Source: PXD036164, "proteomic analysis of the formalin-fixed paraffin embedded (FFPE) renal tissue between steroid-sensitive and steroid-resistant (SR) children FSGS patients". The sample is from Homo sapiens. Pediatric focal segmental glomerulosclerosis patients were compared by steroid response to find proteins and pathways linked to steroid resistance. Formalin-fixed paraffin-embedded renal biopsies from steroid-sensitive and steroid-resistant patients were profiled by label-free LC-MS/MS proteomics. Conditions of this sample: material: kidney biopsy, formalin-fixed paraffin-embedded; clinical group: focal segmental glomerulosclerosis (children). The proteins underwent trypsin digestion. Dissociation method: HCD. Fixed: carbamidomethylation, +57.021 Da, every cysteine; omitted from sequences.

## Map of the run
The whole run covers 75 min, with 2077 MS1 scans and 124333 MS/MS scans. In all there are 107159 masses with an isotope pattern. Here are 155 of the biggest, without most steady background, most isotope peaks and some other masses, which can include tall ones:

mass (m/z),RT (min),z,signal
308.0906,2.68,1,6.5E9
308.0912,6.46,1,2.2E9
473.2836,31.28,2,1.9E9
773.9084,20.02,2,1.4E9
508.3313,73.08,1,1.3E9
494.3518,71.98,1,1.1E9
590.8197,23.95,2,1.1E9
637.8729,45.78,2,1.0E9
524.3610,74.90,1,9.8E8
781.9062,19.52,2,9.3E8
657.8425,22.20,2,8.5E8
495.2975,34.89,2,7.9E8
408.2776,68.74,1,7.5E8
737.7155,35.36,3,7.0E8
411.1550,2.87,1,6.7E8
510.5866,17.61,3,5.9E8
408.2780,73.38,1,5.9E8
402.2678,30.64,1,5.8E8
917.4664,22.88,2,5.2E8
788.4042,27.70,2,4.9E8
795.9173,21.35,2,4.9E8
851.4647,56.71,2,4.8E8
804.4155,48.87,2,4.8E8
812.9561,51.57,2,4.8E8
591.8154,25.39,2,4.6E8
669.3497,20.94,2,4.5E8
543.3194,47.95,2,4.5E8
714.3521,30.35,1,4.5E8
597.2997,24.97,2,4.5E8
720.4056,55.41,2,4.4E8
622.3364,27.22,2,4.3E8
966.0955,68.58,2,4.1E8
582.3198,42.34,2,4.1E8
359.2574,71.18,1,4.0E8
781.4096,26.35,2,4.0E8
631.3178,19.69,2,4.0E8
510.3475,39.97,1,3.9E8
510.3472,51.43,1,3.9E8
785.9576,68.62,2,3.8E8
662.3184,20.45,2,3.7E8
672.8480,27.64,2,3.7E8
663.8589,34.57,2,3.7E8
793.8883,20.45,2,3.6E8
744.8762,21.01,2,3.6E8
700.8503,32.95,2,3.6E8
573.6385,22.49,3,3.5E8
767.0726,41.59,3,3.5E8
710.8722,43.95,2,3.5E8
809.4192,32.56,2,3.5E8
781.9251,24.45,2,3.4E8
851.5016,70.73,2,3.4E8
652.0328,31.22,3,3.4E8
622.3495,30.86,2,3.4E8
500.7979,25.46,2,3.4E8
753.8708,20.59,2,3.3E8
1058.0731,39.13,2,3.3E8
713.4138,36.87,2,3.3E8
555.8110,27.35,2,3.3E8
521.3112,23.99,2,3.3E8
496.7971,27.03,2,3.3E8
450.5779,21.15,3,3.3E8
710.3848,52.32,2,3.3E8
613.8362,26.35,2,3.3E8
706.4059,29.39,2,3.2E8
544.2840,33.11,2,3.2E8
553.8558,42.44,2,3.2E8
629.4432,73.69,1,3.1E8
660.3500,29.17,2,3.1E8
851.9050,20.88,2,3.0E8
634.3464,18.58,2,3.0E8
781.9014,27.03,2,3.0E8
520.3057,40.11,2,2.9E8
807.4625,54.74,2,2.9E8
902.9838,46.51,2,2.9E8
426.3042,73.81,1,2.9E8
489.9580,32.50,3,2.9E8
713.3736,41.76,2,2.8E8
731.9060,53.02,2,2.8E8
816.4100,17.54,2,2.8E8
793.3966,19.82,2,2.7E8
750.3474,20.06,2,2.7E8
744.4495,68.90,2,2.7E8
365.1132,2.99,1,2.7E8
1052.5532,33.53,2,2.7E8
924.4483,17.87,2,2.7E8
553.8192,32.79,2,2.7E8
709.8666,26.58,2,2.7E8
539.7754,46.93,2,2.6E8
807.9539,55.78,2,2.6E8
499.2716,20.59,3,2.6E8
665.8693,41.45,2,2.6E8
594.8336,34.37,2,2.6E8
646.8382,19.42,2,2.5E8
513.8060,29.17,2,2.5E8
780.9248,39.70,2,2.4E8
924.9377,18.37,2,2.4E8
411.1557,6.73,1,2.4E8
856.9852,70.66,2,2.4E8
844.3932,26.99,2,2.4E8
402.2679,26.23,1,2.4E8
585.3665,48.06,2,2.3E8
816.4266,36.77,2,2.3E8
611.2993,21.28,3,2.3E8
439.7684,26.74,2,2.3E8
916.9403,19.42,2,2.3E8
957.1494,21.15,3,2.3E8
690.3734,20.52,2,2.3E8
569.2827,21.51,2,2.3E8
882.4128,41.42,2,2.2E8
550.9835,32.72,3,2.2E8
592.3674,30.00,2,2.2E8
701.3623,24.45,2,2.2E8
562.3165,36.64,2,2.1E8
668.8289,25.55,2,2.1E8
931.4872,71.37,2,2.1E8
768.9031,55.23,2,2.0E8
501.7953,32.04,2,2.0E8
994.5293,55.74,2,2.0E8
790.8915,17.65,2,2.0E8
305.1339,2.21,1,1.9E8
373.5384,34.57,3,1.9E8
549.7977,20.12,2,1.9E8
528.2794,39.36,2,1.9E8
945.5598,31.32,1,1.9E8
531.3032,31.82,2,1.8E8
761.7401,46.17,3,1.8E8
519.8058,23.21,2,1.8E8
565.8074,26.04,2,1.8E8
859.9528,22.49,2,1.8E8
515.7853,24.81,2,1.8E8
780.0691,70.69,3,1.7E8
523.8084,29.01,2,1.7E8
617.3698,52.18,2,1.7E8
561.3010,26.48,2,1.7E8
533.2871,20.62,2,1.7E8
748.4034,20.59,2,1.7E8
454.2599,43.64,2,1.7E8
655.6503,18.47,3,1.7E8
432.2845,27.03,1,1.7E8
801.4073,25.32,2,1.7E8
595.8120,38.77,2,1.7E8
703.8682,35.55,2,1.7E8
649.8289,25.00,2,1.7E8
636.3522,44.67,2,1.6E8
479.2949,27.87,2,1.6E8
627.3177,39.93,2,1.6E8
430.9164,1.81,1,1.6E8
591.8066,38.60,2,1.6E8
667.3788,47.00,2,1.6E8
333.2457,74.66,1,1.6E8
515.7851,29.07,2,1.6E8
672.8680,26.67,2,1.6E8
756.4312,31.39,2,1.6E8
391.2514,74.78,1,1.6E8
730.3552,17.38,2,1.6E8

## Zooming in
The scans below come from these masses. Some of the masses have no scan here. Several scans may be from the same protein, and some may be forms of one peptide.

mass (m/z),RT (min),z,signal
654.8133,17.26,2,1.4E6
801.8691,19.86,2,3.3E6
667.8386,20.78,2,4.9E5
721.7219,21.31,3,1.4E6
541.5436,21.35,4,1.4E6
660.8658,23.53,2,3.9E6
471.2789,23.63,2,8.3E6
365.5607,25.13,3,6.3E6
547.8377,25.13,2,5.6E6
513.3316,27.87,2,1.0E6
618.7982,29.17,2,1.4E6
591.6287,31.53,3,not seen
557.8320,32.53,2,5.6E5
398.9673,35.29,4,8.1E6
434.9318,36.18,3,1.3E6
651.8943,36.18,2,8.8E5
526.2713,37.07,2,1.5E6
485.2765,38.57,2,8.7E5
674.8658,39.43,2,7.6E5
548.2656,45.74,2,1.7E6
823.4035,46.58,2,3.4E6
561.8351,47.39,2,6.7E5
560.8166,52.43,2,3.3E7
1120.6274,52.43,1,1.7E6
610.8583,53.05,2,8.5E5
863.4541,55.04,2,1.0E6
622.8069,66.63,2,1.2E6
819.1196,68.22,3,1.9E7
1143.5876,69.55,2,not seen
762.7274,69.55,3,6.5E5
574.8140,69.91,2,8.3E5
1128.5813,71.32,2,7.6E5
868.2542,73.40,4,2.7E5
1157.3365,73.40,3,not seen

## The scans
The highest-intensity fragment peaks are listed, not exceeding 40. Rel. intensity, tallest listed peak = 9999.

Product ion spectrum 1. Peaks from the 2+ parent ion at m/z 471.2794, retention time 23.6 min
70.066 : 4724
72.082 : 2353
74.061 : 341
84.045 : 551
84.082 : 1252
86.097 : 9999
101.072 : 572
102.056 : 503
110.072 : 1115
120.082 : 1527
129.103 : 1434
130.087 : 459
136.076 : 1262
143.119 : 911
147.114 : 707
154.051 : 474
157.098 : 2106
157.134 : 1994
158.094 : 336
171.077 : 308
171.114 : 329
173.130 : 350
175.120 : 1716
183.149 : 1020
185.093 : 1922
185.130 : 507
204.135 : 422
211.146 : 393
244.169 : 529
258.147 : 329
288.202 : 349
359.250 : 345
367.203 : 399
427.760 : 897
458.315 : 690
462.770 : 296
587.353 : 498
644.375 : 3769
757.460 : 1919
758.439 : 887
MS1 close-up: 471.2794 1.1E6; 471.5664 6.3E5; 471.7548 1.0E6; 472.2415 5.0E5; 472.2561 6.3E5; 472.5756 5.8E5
Candidate sequences:
  SPLGEVAIR, 99%
Source protein: Copine-3 (CPNE3, O75131)
Peak annotations: 70.066 is immonium P, 72.082 is immonium V, 84.045 is immonium E-H2O, 86.097 is immonium L/I, 102.056 is immonium E, 143.119 is internal LG-CO, 157.098 is a2, 157.134 is internal AI-CO, 158.094 is y1-NH3, 171.114 is internal LG, 175.120 is y1, 183.149 is internal PL-CO, 185.093 is b2, 185.130 is internal AI, 211.146 is internal PL, 288.202 is y2, 427.760 is y8 2+, 458.315 is y4, 587.353 is y5, 644.375 is y6, 757.460 is y7

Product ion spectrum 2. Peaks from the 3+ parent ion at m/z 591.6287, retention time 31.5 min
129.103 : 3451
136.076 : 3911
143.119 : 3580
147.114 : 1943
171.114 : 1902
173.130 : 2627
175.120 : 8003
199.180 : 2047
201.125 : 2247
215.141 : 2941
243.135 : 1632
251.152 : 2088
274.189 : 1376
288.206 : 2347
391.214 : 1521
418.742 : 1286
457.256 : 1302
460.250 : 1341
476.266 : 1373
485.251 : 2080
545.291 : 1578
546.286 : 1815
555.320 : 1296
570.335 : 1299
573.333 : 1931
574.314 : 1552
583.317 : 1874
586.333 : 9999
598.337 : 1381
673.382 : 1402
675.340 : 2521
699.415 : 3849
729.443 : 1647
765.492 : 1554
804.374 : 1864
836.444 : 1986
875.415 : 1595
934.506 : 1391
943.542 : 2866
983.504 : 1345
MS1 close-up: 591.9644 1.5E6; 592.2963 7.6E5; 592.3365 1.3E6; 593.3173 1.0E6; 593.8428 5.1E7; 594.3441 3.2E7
Candidate sequences:
  TPAVEGLTEAEEEELR, 90%
Source protein: Tumor protein D54 (TPD52L2, O43399)
Peak annotations: 171.114 is a2, 175.120 is y1, 288.206 is y2, 546.286 is y4, 675.340 is y5, 804.374 is y6, 875.415 is y7

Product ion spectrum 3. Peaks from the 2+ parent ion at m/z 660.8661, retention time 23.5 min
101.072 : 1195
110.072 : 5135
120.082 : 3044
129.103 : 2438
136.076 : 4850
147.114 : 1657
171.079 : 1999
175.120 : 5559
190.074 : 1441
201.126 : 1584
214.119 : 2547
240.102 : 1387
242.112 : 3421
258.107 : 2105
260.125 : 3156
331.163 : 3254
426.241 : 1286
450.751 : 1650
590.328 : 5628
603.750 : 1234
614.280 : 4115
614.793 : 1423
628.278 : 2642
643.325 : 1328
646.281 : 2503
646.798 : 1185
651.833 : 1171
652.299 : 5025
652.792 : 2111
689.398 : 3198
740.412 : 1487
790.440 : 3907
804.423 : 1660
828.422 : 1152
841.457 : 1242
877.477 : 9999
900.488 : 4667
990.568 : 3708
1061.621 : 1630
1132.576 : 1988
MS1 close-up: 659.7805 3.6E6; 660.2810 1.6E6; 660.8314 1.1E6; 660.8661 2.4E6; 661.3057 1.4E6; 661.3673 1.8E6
Candidate sequences:
  TSAALSTVGSAISR, 99%
Source protein: Tumor protein D54 (TPD52L2, O43399)
Peak annotations: 171.079 is b2-H2O, 175.120 is y1, 201.126 is internal LS, 242.112 is b3-H2O, 260.125 is b3, 331.163 is b4, 426.241 is b5-H2O, 590.328 is y6, 689.398 is y7, 790.440 is y8, 877.477 is y9, 990.568 is y10

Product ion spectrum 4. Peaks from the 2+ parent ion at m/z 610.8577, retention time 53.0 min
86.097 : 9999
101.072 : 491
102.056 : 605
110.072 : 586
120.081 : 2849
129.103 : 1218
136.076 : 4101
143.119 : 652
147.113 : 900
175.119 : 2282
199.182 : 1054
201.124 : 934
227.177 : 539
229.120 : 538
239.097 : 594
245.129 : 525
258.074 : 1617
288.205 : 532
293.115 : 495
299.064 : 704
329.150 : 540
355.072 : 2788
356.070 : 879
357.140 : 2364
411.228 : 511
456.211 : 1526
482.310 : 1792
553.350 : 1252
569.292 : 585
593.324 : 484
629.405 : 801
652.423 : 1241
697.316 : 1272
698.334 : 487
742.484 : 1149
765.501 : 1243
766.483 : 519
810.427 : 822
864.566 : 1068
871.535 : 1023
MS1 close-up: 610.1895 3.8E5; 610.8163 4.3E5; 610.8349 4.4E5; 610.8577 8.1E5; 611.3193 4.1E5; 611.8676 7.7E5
Candidate sequences:
  (fo)-GDGVVLVAPPLR, 85%
Source protein: U6 snRNA-associated Sm-like protein LSm3 (LSM3, P62310)
Peak annotations: 86.097 is immonium L/I, 175.119 is y1, 258.074 is b3, 288.205 is y2, 357.140 is b4, 456.211 is b5, 482.310 is y4, 553.350 is y5, 569.292 is b6, 652.423 is y6, 765.501 is y7, 864.566 is y8

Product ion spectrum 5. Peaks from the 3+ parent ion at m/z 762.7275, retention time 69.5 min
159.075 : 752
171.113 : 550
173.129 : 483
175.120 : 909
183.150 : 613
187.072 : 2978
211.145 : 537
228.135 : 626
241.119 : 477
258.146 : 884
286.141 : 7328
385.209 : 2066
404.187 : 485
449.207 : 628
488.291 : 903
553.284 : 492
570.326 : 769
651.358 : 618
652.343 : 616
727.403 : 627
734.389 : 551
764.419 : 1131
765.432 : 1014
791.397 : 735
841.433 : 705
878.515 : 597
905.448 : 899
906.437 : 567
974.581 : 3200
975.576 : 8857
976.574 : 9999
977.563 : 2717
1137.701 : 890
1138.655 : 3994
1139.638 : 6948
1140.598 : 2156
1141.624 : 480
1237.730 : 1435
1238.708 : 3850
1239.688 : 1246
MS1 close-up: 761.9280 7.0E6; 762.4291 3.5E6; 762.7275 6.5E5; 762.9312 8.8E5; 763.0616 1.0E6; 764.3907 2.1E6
Candidate sequences:
  AVANETGAFFFLINGPE(me)IM(ox)SK, 25%
  AVANETGAFFFLINGPEIM(ox)SK(me), 10%
The fragments leave the site open.
Source protein: Transitional endoplasmic reticulum ATPase (VCP, P55072), if the peptide is right
Peak annotations under the best match: 171.113 is b2, 727.403 is y7-CH4SO, 734.389 is y6, 791.397 is y7, 905.448 is y8

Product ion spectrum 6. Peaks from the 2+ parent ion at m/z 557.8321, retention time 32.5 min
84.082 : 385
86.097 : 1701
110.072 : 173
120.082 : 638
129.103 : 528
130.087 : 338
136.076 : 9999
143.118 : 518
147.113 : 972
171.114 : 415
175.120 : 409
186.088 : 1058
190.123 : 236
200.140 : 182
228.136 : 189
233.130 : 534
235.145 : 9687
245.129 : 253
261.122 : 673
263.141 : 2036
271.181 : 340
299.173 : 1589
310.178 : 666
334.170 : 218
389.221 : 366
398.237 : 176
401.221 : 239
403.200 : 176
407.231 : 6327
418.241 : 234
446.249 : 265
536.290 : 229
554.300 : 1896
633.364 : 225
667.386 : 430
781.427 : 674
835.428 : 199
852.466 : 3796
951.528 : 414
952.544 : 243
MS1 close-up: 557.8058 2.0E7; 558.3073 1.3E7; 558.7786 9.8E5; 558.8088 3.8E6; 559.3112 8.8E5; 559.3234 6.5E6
Candidate sequences:
  LGINSLQELK, 30%
Source protein: Tumor protein D52 (TPD52, P55327), if the peptide is right
Peak annotations: 84.082 is immonium K-NH3, 86.097 is immonium L/I, 129.103 is y1-H2O, 130.087 is y1-NH3, 143.118 is a2, 147.113 is y1, 171.114 is b2, 398.237 is b4, 407.231 is y7-H2O 2+, 951.528 is b9-NH3
Looks chimeric with: YVANLFPYK, charge 2, m/z 557.81; its peaks: 263.141 is b2, 310.178 is y2, 554.300 is y4, 667.386 is y5, 781.427 is y6, 852.466 is y7

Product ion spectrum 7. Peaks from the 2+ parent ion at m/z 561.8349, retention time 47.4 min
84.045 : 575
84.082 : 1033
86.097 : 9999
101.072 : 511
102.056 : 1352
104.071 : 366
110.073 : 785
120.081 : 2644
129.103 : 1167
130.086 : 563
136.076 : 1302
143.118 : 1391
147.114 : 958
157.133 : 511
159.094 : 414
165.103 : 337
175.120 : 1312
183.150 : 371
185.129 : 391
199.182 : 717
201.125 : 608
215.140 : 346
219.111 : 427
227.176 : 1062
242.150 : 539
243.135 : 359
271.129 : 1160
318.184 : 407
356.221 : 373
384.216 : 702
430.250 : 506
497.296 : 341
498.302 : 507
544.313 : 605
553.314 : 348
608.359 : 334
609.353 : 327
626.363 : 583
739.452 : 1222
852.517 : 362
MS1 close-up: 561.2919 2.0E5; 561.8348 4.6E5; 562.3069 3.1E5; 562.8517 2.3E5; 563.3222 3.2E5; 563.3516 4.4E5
Candidate sequences:
  (fo)-LEILQIHTK, 90%
Source protein: Transitional endoplasmic reticulum ATPase (VCP, P55072)
Peak annotations: 84.045 is immonium E-H2O, 84.082 is immonium K-NH3, 86.097 is immonium L/I, 101.072 is immonium Q, 102.056 is immonium E, 110.073 is immonium H, 129.103 is y1-H2O, 130.086 is y1-NH3, 147.114 is y1, 199.182 is internal IL-CO, 227.176 is internal IL, 242.150 is internal LQ, 243.135 is a2, 271.129 is b2, 356.221 is a3, 384.216 is b3, 497.296 is b4, 498.302 is y4, 553.314 is prec-NH3 2+, 608.359 is y5-H2O, 626.363 is y5, 739.452 is y6, 852.517 is y7

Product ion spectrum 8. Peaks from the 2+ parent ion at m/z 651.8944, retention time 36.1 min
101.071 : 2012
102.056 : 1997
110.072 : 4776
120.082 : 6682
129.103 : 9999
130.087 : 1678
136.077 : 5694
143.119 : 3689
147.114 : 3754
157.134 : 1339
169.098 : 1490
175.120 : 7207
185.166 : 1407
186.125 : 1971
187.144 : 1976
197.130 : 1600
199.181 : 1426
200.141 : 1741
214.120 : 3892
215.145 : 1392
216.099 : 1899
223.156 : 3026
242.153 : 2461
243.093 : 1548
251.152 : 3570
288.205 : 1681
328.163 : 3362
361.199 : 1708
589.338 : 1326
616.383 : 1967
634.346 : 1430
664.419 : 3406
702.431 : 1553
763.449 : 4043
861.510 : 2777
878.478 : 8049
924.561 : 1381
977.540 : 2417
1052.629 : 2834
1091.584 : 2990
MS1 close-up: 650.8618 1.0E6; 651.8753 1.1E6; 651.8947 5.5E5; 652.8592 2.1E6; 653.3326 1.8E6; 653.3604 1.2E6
Candidate sequences:
  HLQFIPVVPPR, 90%
Source protein: Dystroglycan 1 (DAG1, Q14118)
Peak annotations: 101.071 is immonium Q, 110.072 is immonium H, 120.082 is immonium F, 175.120 is y1, 223.156 is a2, 251.152 is b2, 361.199 is b3-H2O, 664.419 is y6, 924.561 is y8, 1052.629 is y9
Looks chimeric with: VNNVDFTNIIR, charge 2, m/z 652.86; its peaks: 214.120 is b2, 288.205 is y2, 328.163 is b3, 616.383 is y5, 763.449 is y6, 878.478 is y7, 977.540 is y8, 1091.584 is y9

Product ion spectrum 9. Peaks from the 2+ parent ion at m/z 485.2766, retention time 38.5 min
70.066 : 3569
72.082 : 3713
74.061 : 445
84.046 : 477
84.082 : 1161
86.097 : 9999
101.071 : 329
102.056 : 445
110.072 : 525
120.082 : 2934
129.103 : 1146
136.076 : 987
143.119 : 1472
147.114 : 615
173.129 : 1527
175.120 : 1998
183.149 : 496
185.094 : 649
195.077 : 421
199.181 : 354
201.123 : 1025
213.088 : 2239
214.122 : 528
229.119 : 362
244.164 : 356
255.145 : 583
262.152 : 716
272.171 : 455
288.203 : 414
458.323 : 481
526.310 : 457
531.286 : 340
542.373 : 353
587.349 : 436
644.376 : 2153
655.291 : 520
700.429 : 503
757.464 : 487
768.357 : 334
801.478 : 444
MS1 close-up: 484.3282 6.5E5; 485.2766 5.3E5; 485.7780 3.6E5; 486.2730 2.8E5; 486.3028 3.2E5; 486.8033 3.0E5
Relative to scan 1, the neutral mass is about 27.99 Da heavier. Recurring here: that scan's y1, y2, y5, y6 and y7. Moved by the same mass: that scan's b2 to 213.088.
Candidate sequences:
  (fo)-SPLGEVAIR, 80%
Source protein: Copine-3 (CPNE3, O75131), if the peptide is right
Peak annotations: 70.066 is immonium P, 72.082 is immonium V, 84.046 is immonium E-H2O, 86.097 is immonium L/I, 102.056 is immonium E, 175.120 is y1, 185.094 is a2, 195.077 is b2-H2O, 201.123 is internal EV-CO, 213.088 is b2, 229.119 is internal EV, 288.203 is y2, 587.349 is y5, 644.376 is y6, 757.464 is y7

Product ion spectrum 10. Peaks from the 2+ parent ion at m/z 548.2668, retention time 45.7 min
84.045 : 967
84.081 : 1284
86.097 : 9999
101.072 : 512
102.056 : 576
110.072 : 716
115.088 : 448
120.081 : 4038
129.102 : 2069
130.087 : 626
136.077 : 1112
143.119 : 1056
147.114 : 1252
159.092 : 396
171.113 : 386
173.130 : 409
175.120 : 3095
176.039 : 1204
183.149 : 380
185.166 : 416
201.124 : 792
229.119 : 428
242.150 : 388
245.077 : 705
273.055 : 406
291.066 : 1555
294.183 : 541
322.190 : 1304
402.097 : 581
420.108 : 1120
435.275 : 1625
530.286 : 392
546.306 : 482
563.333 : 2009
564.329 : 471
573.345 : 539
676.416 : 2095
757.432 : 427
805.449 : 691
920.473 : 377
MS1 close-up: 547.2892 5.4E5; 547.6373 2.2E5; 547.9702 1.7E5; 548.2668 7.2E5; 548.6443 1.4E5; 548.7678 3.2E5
Candidate sequences:
  (fo)-M(ox)DELQLFR, 90%
Source protein: Transitional endoplasmic reticulum ATPase (VCP, P55072)
Peak annotations: 84.045 is immonium E-H2O, 86.097 is immonium L/I, 101.072 is immonium Q, 102.056 is immonium E, 120.081 is immonium F, 175.120 is y1, 176.039 is b1, 242.150 is internal LQ, 245.077 is internal DE, 273.055 is b2-H2O, 291.066 is b2, 322.190 is y2, 402.097 is b3-H2O, 420.108 is b3, 435.275 is y3, 546.306 is y4-NH3, 563.333 is y4, 676.416 is y5

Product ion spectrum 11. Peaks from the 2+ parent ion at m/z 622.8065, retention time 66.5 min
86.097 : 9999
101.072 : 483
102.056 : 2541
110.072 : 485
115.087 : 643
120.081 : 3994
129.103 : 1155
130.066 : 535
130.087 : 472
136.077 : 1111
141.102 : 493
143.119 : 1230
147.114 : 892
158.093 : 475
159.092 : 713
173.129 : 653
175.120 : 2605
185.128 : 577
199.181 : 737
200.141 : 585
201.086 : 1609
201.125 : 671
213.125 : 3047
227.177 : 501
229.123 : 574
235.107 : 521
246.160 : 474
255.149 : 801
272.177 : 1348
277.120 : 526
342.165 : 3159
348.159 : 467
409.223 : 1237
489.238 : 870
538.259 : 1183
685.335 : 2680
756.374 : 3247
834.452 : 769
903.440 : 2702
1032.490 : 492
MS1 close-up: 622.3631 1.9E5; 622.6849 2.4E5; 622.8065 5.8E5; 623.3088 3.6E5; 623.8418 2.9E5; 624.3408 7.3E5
Candidate sequences:
  (fo)-IAEFAFEYAR, 85%
Source protein: Isocitrate dehydrogenase [NAD] subunit alpha, mitochondrial (IDH3A, P50213)
Peak annotations: 86.097 is immonium L/I, 102.056 is immonium E, 120.081 is immonium F, 136.077 is immonium Y, 158.093 is y1-NH3, 175.120 is y1, 185.128 is a2, 201.086 is internal AE, 213.125 is b2, 235.107 is internal YA, 246.160 is y2, 277.120 is internal EF, 342.165 is b3, 348.159 is internal AEF, 409.223 is y3, 489.238 is b4, 538.259 is y4, 685.335 is y5, 756.374 is y6, 903.440 is y7, 1032.490 is y8

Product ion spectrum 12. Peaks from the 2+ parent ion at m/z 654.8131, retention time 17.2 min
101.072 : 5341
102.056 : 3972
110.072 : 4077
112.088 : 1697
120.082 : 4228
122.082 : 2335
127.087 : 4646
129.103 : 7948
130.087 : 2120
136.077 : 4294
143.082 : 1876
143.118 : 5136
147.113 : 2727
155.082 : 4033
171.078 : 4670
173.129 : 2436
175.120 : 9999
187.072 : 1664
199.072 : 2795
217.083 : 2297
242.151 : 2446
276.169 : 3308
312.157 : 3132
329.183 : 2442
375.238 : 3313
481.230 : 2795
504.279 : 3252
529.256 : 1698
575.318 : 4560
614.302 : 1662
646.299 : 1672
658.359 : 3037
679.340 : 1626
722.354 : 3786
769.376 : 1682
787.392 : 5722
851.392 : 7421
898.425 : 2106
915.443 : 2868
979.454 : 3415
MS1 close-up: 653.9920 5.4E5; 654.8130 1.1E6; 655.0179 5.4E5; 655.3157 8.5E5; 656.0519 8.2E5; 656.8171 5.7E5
Candidate sequences:
  ESLQQ(deam)M(ox)AEVTR, 98%
Source protein: Glucosidase 2 subunit beta (PRKCSH, P14314)
Peak annotations: 101.072 is immonium Q, 102.056 is a1, 112.088 is immonium R-NH3, 175.120 is y1, 199.072 is b2-H2O, 217.083 is b2, 276.169 is y2, 312.157 is b3-H2O, 329.183 is internal SLQ, 375.238 is y3, 481.230 is y8-H2O 2+, 504.279 is y4, 575.318 is y5, 646.299 is prec-NH3 2+, 658.359 is y6-CH4SO, 722.354 is y6, 851.392 is y7, 979.454 is y8

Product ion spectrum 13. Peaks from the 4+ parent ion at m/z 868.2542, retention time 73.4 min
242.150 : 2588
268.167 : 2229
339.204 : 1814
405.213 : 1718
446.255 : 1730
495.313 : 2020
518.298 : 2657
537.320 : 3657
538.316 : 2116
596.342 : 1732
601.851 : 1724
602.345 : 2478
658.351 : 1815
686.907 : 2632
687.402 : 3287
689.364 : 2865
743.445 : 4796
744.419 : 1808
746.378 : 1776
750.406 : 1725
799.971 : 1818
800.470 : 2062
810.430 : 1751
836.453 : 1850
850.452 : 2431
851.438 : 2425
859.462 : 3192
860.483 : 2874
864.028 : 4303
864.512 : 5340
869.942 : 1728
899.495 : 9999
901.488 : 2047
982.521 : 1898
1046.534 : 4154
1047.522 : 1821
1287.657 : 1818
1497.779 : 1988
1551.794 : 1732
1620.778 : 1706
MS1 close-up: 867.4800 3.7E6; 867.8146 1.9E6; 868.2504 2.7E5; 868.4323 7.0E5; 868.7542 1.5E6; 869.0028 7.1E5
Candidate sequences:
  VFPPNLERPTLAIIGLIQPLGAIM(ox)PISELQGR, 60%
Source protein: Flavin-containing monooxygenase 5 (FMO5, P49326), if the peptide is right
Peak annotations: 689.364 is y6, 899.495 is y8, 1046.534 is y9, 1287.657 is y12

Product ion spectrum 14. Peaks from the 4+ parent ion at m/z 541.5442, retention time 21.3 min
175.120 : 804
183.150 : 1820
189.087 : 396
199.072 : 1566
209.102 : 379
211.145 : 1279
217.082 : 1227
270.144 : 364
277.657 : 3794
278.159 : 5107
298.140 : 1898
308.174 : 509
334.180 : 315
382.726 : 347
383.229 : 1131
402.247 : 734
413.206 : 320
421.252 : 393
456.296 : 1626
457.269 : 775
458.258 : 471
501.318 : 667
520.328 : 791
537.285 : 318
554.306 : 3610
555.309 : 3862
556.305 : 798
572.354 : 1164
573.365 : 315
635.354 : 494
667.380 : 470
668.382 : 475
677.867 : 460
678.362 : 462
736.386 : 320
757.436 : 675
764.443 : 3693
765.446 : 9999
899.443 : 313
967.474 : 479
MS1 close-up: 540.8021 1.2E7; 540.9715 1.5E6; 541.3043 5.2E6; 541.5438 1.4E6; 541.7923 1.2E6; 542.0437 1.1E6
Candidate sequences:
  AHVIVM(ox)AATN(deam)RPNSIDPALR, 35%
  AHVIVM(ox)AATNRPN(deam)SIDPALR, 25%
The fragments leave the site open.
Source protein: Transitional endoplasmic reticulum ATPase (VCP, P55072), if the peptide is right
Peak annotations under the best match: 175.120 is y1, 209.102 is b2, 277.657 is y5-NH3 2+, 308.174 is b3, 334.180 is b6 2+, 421.252 is b4, 456.296 is y4, 520.328 is b5, 537.285 is prec-NH3 4+, 554.306 is y5-NH3, 667.380 is y6-NH3, 677.867 is y12 2+

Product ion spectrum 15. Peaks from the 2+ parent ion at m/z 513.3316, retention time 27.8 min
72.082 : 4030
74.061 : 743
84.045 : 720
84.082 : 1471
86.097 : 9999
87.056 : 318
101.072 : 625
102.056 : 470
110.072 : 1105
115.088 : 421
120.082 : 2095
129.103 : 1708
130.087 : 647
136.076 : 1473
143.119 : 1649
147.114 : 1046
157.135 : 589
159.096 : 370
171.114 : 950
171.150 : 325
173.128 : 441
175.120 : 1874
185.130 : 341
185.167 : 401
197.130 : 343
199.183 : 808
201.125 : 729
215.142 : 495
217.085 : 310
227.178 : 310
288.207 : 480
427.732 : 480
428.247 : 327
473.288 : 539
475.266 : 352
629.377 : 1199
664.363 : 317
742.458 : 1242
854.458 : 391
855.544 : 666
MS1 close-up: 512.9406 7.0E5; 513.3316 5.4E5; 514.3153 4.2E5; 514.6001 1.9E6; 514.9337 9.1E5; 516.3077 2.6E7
Candidate sequences:
  VAILK(fo)ANLR, 90%
Source protein: Transitional endoplasmic reticulum ATPase (VCP, P55072)
Peak annotations: 72.082 is immonium V, 86.097 is immonium L/I, 87.056 is immonium N, 143.119 is a2, 157.135 is internal AI-CO, 171.114 is b2, 175.120 is y1, 185.130 is internal AI, 199.183 is internal IL-CO, 227.178 is internal IL, 288.207 is y2, 473.288 is y4, 629.377 is y5, 742.458 is y6, 855.544 is y7

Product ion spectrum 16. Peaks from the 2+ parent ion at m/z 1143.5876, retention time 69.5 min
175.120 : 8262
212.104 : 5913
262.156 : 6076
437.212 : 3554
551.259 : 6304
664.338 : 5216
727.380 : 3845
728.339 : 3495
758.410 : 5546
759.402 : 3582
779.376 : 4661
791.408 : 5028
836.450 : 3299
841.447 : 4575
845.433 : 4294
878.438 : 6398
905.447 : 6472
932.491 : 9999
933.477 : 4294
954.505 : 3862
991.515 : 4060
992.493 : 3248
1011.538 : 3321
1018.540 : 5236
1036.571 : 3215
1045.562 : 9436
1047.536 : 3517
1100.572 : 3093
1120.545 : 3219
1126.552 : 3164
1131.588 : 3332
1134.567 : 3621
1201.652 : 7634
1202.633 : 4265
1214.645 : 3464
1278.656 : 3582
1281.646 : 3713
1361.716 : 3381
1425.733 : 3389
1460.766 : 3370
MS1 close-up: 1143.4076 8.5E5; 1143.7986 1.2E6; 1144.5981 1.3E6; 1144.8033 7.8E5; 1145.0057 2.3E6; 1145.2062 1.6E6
Candidate sequences:
  AVANETGAFFFLINGPE(me)IM(ox)SK, 25%
  AVANETGAFFFLINGPEIM(ox)SK(me), 10%
The fragments leave the site open.
Source protein: Transitional endoplasmic reticulum ATPase (VCP, P55072), if the peptide is right
Peak annotations under the best match: 791.408 is y7, 841.447 is y8-CH4SO, 905.447 is y8, 1018.540 is y9, 1131.588 is y10, 1134.567 is prec-H2O 2+, 1278.656 is y11, 1425.733 is y12

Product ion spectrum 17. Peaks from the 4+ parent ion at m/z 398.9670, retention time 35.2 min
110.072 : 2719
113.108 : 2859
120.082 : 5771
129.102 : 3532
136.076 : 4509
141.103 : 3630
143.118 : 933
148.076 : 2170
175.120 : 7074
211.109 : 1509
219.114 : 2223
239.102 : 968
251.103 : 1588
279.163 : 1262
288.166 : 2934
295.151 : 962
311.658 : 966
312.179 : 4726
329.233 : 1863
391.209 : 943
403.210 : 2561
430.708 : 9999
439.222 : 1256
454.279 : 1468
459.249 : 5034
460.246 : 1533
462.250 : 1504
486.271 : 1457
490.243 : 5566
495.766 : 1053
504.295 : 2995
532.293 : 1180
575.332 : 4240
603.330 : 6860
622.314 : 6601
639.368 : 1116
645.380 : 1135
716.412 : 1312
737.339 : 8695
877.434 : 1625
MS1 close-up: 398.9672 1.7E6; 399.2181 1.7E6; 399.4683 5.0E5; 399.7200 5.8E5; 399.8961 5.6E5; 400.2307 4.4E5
Candidate sequences:
  (fo)-CPGPAPLRLLEWR, 30%
Source protein: RNA polymerase II subunit A C-terminal domain phosphatase (CTDP1, Q9Y5B0), if the peptide is right
Peak annotations: 175.120 is y1, 430.708 is b8-NH3 2+, 439.222 is b8 2+, 490.243 is y3, 495.766 is b9 2+, 603.330 is y4, 645.380 is y11-H2O 2+, 716.412 is y5, 877.434 is b8

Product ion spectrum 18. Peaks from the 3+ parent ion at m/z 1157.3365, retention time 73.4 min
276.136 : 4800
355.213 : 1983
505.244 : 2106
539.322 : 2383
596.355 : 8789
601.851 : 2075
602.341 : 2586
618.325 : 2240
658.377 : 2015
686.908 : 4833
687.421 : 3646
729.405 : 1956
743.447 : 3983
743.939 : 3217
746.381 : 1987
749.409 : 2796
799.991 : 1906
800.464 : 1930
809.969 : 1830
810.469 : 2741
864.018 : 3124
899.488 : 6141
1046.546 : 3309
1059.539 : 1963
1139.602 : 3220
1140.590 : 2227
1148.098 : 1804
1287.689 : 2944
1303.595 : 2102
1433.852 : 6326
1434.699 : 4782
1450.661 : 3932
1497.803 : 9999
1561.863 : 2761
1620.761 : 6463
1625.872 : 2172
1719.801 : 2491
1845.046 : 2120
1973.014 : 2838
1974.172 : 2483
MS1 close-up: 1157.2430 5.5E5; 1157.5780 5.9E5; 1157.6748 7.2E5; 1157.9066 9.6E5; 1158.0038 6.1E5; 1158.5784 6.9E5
Candidate sequences:
  VFPPNLERPTLAIIGLIQPLGAIM(ox)PISELQGR, 60%
Source protein: Flavin-containing monooxygenase 5 (FMO5, P49326), if the peptide is right
Peak annotations: 749.409 is y14 2+, 809.969 is b15 2+, 810.469 is b15 2+ isotope, 899.488 is y8, 1046.546 is y9, 1287.689 is y12, 1497.803 is y14, 1561.863 is y15-CH4SO, 1625.872 is y15

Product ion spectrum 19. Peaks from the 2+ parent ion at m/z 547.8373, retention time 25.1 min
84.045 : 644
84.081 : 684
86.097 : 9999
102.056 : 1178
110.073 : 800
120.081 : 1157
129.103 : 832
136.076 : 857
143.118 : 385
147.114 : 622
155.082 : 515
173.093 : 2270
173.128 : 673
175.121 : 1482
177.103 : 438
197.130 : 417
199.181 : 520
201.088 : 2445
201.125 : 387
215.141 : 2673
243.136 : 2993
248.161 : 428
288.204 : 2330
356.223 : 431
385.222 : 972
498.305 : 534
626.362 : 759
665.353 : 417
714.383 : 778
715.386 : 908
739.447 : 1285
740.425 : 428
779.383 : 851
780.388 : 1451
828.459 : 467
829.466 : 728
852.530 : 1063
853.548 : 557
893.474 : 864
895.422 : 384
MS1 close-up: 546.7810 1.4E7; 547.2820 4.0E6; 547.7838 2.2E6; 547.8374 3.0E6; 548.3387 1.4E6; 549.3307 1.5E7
Against scan 7, this peptide measures about 28.00 Da lighter. The peaks in common include scan 7's y1, y4, y5, y6 and y7. Shifted by that mass: that scan's b2 to 243.136, b3 to 356.223.
Candidate sequences:
  LEILQIHTK, 99%
Source protein: Transitional endoplasmic reticulum ATPase (VCP, P55072)
Peak annotations: 84.045 is immonium E-H2O, 84.081 is immonium K-NH3, 86.097 is immonium L/I, 102.056 is immonium E, 110.073 is immonium H, 129.103 is y1-H2O, 147.114 is y1, 215.141 is a2, 243.136 is b2, 248.161 is y2, 356.223 is b3, 385.222 is y3, 498.305 is y4, 626.362 is y5, 739.447 is y6, 852.530 is y7

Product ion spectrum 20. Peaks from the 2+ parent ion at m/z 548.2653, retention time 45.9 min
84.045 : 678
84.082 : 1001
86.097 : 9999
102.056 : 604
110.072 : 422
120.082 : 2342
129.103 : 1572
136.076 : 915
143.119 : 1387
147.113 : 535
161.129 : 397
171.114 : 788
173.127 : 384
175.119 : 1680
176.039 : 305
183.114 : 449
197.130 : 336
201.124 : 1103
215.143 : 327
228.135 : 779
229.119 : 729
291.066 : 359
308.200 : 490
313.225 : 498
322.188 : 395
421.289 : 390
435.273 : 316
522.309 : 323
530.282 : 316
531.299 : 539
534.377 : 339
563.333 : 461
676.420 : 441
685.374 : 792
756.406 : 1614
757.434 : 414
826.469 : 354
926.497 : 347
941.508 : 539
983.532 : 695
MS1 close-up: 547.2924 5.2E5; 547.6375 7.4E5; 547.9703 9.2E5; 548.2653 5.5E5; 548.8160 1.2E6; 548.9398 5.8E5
The same precursor as scan 10 and at about the same time. The peaks in common include that scan's b1, b2, y1, y2, y3, y4 and y5.
Candidate sequences:
  (fo)-M(ox)DELQLFR, 75%
Source protein: Transitional endoplasmic reticulum ATPase (VCP, P55072), if the peptide is right
Peak annotations: 84.045 is immonium E-H2O, 86.097 is immonium L/I, 102.056 is immonium E, 120.082 is immonium F, 175.119 is y1, 176.039 is b1, 291.066 is b2, 322.188 is y2, 435.273 is y3, 563.333 is y4, 676.420 is y5

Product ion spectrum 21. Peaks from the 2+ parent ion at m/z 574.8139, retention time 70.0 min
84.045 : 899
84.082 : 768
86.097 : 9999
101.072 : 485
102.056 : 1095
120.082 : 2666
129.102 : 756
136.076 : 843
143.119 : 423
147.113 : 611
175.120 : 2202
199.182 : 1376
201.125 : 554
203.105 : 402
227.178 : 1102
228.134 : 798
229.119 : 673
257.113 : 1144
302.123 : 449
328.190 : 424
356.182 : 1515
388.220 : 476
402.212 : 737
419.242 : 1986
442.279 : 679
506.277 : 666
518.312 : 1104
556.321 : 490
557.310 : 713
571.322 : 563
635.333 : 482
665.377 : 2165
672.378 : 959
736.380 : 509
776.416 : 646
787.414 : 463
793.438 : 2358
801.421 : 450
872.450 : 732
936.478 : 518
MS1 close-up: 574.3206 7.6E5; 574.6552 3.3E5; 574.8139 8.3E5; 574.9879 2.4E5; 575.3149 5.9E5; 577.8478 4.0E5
Candidate sequences:
  (fo)-DIVQFVPFR, 85%
Source protein: Copine-3 (CPNE3, O75131) (or a close relative)
Peak annotations: 84.045 is immonium Q-NH3, 86.097 is immonium L/I, 101.072 is immonium Q, 120.082 is immonium F, 175.120 is y1, 228.134 is internal VQ, 229.119 is a2, 257.113 is b2, 328.190 is a3, 356.182 is b3, 402.212 is y3-NH3, 419.242 is y3, 518.312 is y4, 665.377 is y5, 776.416 is y6-NH3, 793.438 is y6

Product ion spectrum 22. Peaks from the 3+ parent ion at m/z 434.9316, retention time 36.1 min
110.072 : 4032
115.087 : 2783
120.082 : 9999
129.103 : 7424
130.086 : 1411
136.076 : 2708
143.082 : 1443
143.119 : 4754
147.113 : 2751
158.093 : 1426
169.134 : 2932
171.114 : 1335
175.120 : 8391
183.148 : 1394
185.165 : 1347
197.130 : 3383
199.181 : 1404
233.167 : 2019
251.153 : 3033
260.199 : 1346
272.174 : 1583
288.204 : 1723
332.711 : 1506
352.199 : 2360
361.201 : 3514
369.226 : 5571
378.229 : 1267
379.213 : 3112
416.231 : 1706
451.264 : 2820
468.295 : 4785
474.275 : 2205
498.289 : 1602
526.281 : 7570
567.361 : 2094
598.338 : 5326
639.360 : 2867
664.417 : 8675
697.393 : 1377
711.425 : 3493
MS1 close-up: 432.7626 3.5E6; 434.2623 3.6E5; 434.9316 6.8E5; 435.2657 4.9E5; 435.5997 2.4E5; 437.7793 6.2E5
The same neutral mass as scan 8, in a different charge state and at about the same time. Shared peaks include scan 8's b2, y1 and y6.
Candidate sequences:
  HLQFIPVVPPR, 99%
Source protein: Dystroglycan 1 (DAG1, Q14118)
Peak annotations: 110.072 is immonium H, 120.082 is immonium F, 158.093 is y1-NH3, 169.134 is internal PV-CO, 175.120 is y1, 197.130 is internal PV, 251.153 is b2, 272.174 is y2, 332.711 is y6 2+, 352.199 is y3-NH3, 361.201 is b3-H2O, 369.226 is y3, 379.213 is b3, 451.264 is y4-NH3, 468.295 is y4, 526.281 is b4, 567.361 is y5, 639.360 is b5, 664.417 is y6

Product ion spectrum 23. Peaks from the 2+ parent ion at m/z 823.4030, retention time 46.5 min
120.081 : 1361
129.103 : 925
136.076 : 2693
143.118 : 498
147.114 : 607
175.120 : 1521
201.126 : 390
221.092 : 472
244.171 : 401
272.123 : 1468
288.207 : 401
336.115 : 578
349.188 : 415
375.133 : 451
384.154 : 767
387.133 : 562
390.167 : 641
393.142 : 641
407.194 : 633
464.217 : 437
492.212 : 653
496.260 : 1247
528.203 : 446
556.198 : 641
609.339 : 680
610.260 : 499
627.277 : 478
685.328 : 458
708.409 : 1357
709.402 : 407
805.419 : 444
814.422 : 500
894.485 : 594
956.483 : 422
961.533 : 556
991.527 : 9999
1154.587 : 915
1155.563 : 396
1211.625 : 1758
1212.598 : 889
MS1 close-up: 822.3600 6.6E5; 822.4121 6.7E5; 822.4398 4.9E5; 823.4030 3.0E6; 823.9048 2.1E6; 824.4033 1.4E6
Candidate sequences:
  VGDYGYPADVLFSSR, 99%
Source protein: Flavin-containing monooxygenase 5 (FMO5, P49326)
Peak annotations: 120.081 is immonium F, 129.103 is a2, 136.076 is immonium Y, 175.120 is y1, 221.092 is internal YG, 272.123 is b3, 349.188 is y3, 393.142 is internal GDYG, 464.217 is a5, 492.212 is b5, 496.260 is y4, 609.339 is y5, 708.409 is y6, 805.419 is y7-H2O, 894.485 is y8, 991.527 is y9, 1154.587 is y10, 1211.625 is y11

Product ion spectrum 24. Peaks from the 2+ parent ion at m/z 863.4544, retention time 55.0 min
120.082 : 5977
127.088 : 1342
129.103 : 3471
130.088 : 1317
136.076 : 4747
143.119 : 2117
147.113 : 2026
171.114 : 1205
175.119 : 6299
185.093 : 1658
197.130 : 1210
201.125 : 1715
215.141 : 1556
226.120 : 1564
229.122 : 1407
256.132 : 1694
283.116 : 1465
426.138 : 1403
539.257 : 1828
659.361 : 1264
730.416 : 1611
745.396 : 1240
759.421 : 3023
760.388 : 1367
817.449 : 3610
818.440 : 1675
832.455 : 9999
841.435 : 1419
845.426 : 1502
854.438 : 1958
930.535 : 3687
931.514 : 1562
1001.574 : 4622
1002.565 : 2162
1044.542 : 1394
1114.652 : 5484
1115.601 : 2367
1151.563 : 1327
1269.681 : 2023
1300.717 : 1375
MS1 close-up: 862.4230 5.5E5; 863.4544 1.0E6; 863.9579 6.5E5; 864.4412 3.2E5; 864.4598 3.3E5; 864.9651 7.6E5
Candidate sequences:
  M(ox)YDSVLALSAALQATR, 90%
Source protein: Claudin-7 (CLDN7, O95471)
Peak annotations: 136.076 is immonium Y, 175.119 is y1, 283.116 is a2, 426.138 is b3, 730.416 is y7, 817.449 is y8, 854.438 is prec-H2O 2+, 930.535 is y9, 1001.574 is y10, 1114.652 is y11

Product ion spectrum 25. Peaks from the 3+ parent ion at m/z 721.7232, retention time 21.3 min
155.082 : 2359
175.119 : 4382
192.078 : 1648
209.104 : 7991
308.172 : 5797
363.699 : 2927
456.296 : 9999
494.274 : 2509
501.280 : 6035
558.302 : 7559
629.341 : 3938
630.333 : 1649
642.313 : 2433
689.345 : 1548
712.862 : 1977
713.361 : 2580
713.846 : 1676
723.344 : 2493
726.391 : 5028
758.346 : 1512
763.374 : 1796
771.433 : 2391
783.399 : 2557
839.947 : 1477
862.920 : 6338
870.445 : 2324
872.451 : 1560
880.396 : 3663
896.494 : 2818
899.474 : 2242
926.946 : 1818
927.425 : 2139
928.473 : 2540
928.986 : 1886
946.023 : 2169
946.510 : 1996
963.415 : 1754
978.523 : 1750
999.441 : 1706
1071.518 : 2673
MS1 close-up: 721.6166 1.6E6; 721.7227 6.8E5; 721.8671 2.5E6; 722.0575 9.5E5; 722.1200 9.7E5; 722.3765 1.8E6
Candidate sequences:
  AHVIVM(ox)AATNRPN(deam)SIDPALR, 40%
  AHVIVM(ox)AATN(deam)RPNSIDPALR, 35%
The fragments leave the site open.
Source protein: Transitional endoplasmic reticulum ATPase (VCP, P55072), if the peptide is right
Peak annotations under the best match: 175.119 is y1, 209.104 is b2, 308.172 is b3, 456.296 is y4, 630.333 is b12-H2O 2+, 771.433 is y7

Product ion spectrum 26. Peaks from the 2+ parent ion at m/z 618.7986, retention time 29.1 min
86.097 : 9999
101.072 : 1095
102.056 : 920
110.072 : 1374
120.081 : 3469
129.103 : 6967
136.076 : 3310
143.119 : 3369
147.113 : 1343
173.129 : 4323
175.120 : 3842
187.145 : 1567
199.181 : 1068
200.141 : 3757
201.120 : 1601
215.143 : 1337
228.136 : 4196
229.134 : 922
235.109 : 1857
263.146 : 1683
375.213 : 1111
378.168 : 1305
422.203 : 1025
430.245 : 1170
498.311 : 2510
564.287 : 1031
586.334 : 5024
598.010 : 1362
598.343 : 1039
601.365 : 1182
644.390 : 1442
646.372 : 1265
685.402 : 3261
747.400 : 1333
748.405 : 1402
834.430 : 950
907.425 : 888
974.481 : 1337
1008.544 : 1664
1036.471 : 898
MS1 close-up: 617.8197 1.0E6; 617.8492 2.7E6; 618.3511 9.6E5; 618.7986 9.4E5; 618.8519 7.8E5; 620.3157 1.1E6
Candidate sequences:
  SLEDQ(deam)VEM(ox)LR, 40%
Source protein: Glucosidase 2 subunit beta (PRKCSH, P14314), if the peptide is right
Peak annotations: 86.097 is immonium L/I, 102.056 is immonium E, 173.129 is a2, 175.120 is y1, 201.120 is b2, 564.287 is y4, 907.425 is y7, 1036.471 is y8

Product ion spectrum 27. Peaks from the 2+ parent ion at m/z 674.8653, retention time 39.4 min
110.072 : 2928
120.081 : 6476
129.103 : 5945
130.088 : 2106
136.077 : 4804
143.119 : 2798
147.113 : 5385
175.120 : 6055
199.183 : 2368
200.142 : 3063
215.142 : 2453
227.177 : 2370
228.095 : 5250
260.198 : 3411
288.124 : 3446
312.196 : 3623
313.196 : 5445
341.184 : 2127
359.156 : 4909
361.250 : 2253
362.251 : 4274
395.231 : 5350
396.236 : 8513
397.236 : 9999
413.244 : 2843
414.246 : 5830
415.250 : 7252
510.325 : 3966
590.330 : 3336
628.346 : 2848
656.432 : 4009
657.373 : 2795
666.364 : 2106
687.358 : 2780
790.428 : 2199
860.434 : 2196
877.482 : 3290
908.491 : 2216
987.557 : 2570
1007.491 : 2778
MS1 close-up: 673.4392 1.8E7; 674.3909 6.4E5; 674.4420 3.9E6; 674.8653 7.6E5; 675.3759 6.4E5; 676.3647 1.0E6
Candidate sequences:
  (fo)-TSAALSTVGSAISR, 40%
Source protein: Tumor protein D54 (TPD52L2, O43399), if the peptide is right
Peak annotations: 175.120 is y1, 288.124 is b3, 359.156 is b4, 590.330 is y6, 790.428 is y8, 860.434 is y9-NH3, 877.482 is y9

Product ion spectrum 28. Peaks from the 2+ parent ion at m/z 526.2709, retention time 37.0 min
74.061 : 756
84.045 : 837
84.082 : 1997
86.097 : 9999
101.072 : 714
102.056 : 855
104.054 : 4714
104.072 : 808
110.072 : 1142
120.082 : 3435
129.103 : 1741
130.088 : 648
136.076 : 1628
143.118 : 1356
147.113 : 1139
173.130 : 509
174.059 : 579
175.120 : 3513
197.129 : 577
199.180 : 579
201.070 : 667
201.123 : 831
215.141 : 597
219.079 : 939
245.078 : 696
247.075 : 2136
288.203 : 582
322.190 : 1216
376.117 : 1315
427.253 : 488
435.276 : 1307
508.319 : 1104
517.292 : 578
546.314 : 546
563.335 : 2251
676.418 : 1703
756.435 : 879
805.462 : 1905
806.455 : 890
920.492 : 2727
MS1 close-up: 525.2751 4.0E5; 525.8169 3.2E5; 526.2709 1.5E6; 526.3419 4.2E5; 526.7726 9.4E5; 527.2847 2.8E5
Relative to scan 10, this peptide measures about 43.99 Da lighter. Shared peaks include scan 10's y1, y2, y3, y4 and y5. Shifted by that mass: scan 10's b2 to 247.075, b3 to 376.117.
Candidate sequences:
  MDELQLFR, 99%
Source protein: Transitional endoplasmic reticulum ATPase (VCP, P55072)
Peak annotations: 84.045 is immonium E-H2O, 86.097 is immonium L/I, 101.072 is immonium Q, 102.056 is immonium E, 104.054 is immonium M, 120.082 is immonium F, 175.120 is y1, 219.079 is a2, 245.078 is internal DE, 247.075 is b2, 322.190 is y2, 376.117 is b3, 435.276 is y3, 546.314 is y4-NH3, 563.335 is y4, 676.418 is y5, 805.462 is y6, 920.492 is y7

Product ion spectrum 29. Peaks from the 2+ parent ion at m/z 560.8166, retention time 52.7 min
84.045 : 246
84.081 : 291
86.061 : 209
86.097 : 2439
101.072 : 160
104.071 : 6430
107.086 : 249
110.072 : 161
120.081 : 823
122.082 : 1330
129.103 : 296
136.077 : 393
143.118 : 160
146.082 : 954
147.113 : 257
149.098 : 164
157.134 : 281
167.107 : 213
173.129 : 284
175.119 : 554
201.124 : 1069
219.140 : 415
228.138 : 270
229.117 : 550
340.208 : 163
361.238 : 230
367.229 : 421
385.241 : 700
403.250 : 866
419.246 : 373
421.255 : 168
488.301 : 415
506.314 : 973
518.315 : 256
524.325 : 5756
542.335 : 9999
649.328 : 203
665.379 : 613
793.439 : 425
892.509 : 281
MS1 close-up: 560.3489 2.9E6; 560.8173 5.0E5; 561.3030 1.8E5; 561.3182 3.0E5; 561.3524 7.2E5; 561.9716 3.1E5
Against scan 21, the neutral mass is about 27.99 Da lighter. Shared peaks include that scan's y1, y3, y4, y5 and y6. Shifted by that mass: scan 21's b2 to 229.117.
Candidate sequences:
  DIVQFVPFR, 99%
Source protein: Copine-3 (CPNE3, O75131) (or a close relative)
Peak annotations: 84.045 is immonium Q-NH3, 86.097 is immonium L/I, 101.072 is immonium Q, 120.081 is immonium F, 175.119 is y1, 201.124 is a2, 229.117 is b2, 419.246 is y3, 518.315 is y4, 665.379 is y5, 793.439 is y6, 892.509 is y7

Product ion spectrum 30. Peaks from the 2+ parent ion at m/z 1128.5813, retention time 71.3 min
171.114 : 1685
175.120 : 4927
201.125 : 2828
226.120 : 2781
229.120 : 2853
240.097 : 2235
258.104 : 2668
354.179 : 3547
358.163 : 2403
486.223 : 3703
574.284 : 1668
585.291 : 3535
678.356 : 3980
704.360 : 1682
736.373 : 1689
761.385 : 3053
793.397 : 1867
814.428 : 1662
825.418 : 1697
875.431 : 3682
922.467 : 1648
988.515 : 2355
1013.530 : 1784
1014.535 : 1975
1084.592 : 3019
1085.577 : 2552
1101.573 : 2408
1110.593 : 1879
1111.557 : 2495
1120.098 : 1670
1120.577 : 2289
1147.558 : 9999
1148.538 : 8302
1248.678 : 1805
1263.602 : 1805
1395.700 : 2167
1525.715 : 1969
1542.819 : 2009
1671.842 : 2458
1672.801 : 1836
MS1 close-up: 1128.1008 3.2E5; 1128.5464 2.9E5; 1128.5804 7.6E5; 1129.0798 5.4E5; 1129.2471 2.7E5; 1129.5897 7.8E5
Candidate sequences:
  AVANETGAFFFLINGPEIMSK, 90%
Source protein: Transitional endoplasmic reticulum ATPase (VCP, P55072)
Peak annotations: 171.114 is b2, 704.360 is y6, 761.385 is y7, 875.431 is y8, 988.515 is y9, 1248.678 is y11, 1542.819 is y13
Looks chimeric with: DIEQVPQQPTYVQALFDFDPQEDGELGFR, charge 3, m/z 1127.88; its peaks: 175.120 is y1, 229.120 is b2, 358.163 is b3, 486.223 is b4, 585.291 is b5, 678.356 is y6

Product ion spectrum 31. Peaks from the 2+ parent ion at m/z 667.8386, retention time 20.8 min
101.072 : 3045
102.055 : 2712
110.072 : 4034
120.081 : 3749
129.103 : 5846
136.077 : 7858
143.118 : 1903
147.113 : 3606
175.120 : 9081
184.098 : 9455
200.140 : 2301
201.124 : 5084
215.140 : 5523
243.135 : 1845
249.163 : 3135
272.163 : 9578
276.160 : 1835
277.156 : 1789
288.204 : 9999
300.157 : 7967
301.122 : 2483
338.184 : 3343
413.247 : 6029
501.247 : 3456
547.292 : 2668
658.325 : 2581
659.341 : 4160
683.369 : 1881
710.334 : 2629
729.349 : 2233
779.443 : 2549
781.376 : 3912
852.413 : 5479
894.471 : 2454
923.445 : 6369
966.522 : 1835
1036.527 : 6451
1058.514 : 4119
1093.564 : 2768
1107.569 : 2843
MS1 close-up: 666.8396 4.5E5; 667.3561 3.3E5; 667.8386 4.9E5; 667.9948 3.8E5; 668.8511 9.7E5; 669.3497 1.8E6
Candidate sequences:
  YLSELAEQPER, 90%
Source protein: Histone acetyltransferase KAT8 (KAT8, Q9H7Z6)
Peak annotations: 101.072 is immonium Q, 102.055 is immonium E, 136.077 is immonium Y, 175.120 is y1, 249.163 is a2, 277.156 is b2, 658.325 is y5, 659.341 is b6-H2O, 729.349 is y6, 1058.514 is y9

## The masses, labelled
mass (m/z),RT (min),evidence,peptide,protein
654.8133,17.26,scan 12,ESLQQ(deam)M(ox)AEVTR,PRKCSH
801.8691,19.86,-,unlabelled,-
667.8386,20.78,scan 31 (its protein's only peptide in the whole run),YLSELAEQPER,KAT8 (rests on one peptide)
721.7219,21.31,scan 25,AHVIVM(ox)AATNRPN(deam)SIDPALR (only a guess),"VCP, if the peptide is right"
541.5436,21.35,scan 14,AHVIVM(ox)AATN(deam)RPNSIDPALR (only a guess),"VCP, if the peptide is right"
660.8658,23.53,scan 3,TSAALSTVGSAISR,TPD52L2
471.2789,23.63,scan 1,SPLGEVAIR,CPNE3
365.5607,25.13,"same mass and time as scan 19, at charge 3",LEILQIHTK,VCP
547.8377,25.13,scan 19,LEILQIHTK,VCP
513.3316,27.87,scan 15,VAILK(fo)ANLR,VCP
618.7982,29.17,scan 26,SLEDQ(deam)VEM(ox)LR (only a guess),"PRKCSH, if the peptide is right"
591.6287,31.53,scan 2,TPAVEGLTEAEEEELR,TPD52L2
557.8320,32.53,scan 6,LGINSLQELK (only a guess),"TPD52, if the peptide is right"
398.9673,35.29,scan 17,(fo)-CPGPAPLRLLEWR (only a guess),"CTDP1, if the peptide is right"
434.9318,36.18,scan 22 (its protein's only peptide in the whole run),HLQFIPVVPPR,DAG1 (rests on one peptide)
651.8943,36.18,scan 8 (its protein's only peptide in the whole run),HLQFIPVVPPR,DAG1 (rests on one peptide)
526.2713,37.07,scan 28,MDELQLFR,VCP
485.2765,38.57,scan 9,(fo)-SPLGEVAIR (uncertain),"CPNE3, if the peptide is right"
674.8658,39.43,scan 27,(fo)-TSAALSTVGSAISR (only a guess),"TPD52L2, if the peptide is right"
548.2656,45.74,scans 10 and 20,(fo)-M(ox)DELQLFR,VCP
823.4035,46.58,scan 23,VGDYGYPADVLFSSR,FMO5
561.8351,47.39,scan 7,(fo)-LEILQIHTK,VCP
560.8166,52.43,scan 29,DIVQFVPFR,CPNE3 (or a close relative)
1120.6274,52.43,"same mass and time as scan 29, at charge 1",DIVQFVPFR,CPNE3 (or a close relative)
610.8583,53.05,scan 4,(fo)-GDGVVLVAPPLR,LSM3
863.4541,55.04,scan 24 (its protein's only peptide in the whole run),M(ox)YDSVLALSAALQATR,CLDN7 (rests on one peptide)
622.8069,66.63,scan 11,(fo)-IAEFAFEYAR,IDH3A
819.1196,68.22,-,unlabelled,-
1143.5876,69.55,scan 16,AVANETGAFFFLINGPE(me)IM(ox)SK (only a guess),"VCP, if the peptide is right"
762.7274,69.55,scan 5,AVANETGAFFFLINGPE(me)IM(ox)SK (only a guess),"VCP, if the peptide is right"
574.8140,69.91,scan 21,(fo)-DIVQFVPFR,CPNE3 (or a close relative)
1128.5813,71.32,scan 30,AVANETGAFFFLINGPEIMSK,VCP
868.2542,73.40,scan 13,VFPPNLERPTLAIIGLIQPLGAIM(ox)PISELQGR (uncertain),"FMO5, if the peptide is right"
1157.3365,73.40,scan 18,VFPPNLERPTLAIIGLIQPLGAIM(ox)PISELQGR (uncertain),"FMO5, if the peptide is right"

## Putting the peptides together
- Scans 1, 21 and 29: 2 peptides of Copine-3 (CPNE3, O75131). These scans cover residues 476-493 of its 537 residues. 1 of the peptides could also come from a close relative. Scan 9 may belong here too.
- Scans 2 and 3: 2 peptides of Tumor protein D54 (TPD52L2, O43399). These scans cover residues 35-50 and 140-153 of its 206 residues. Scan 27 may belong here too.
- Scans 7, 10, 15, 19, 28 and 30: 4 peptides of Transitional endoplasmic reticulum ATPase (VCP, P55072). These scans cover residues 46-53, 257-277, 378-386 and 654-662 of its 806 residues. Scans 5, 14, 16, 20 and 25 may belong here too.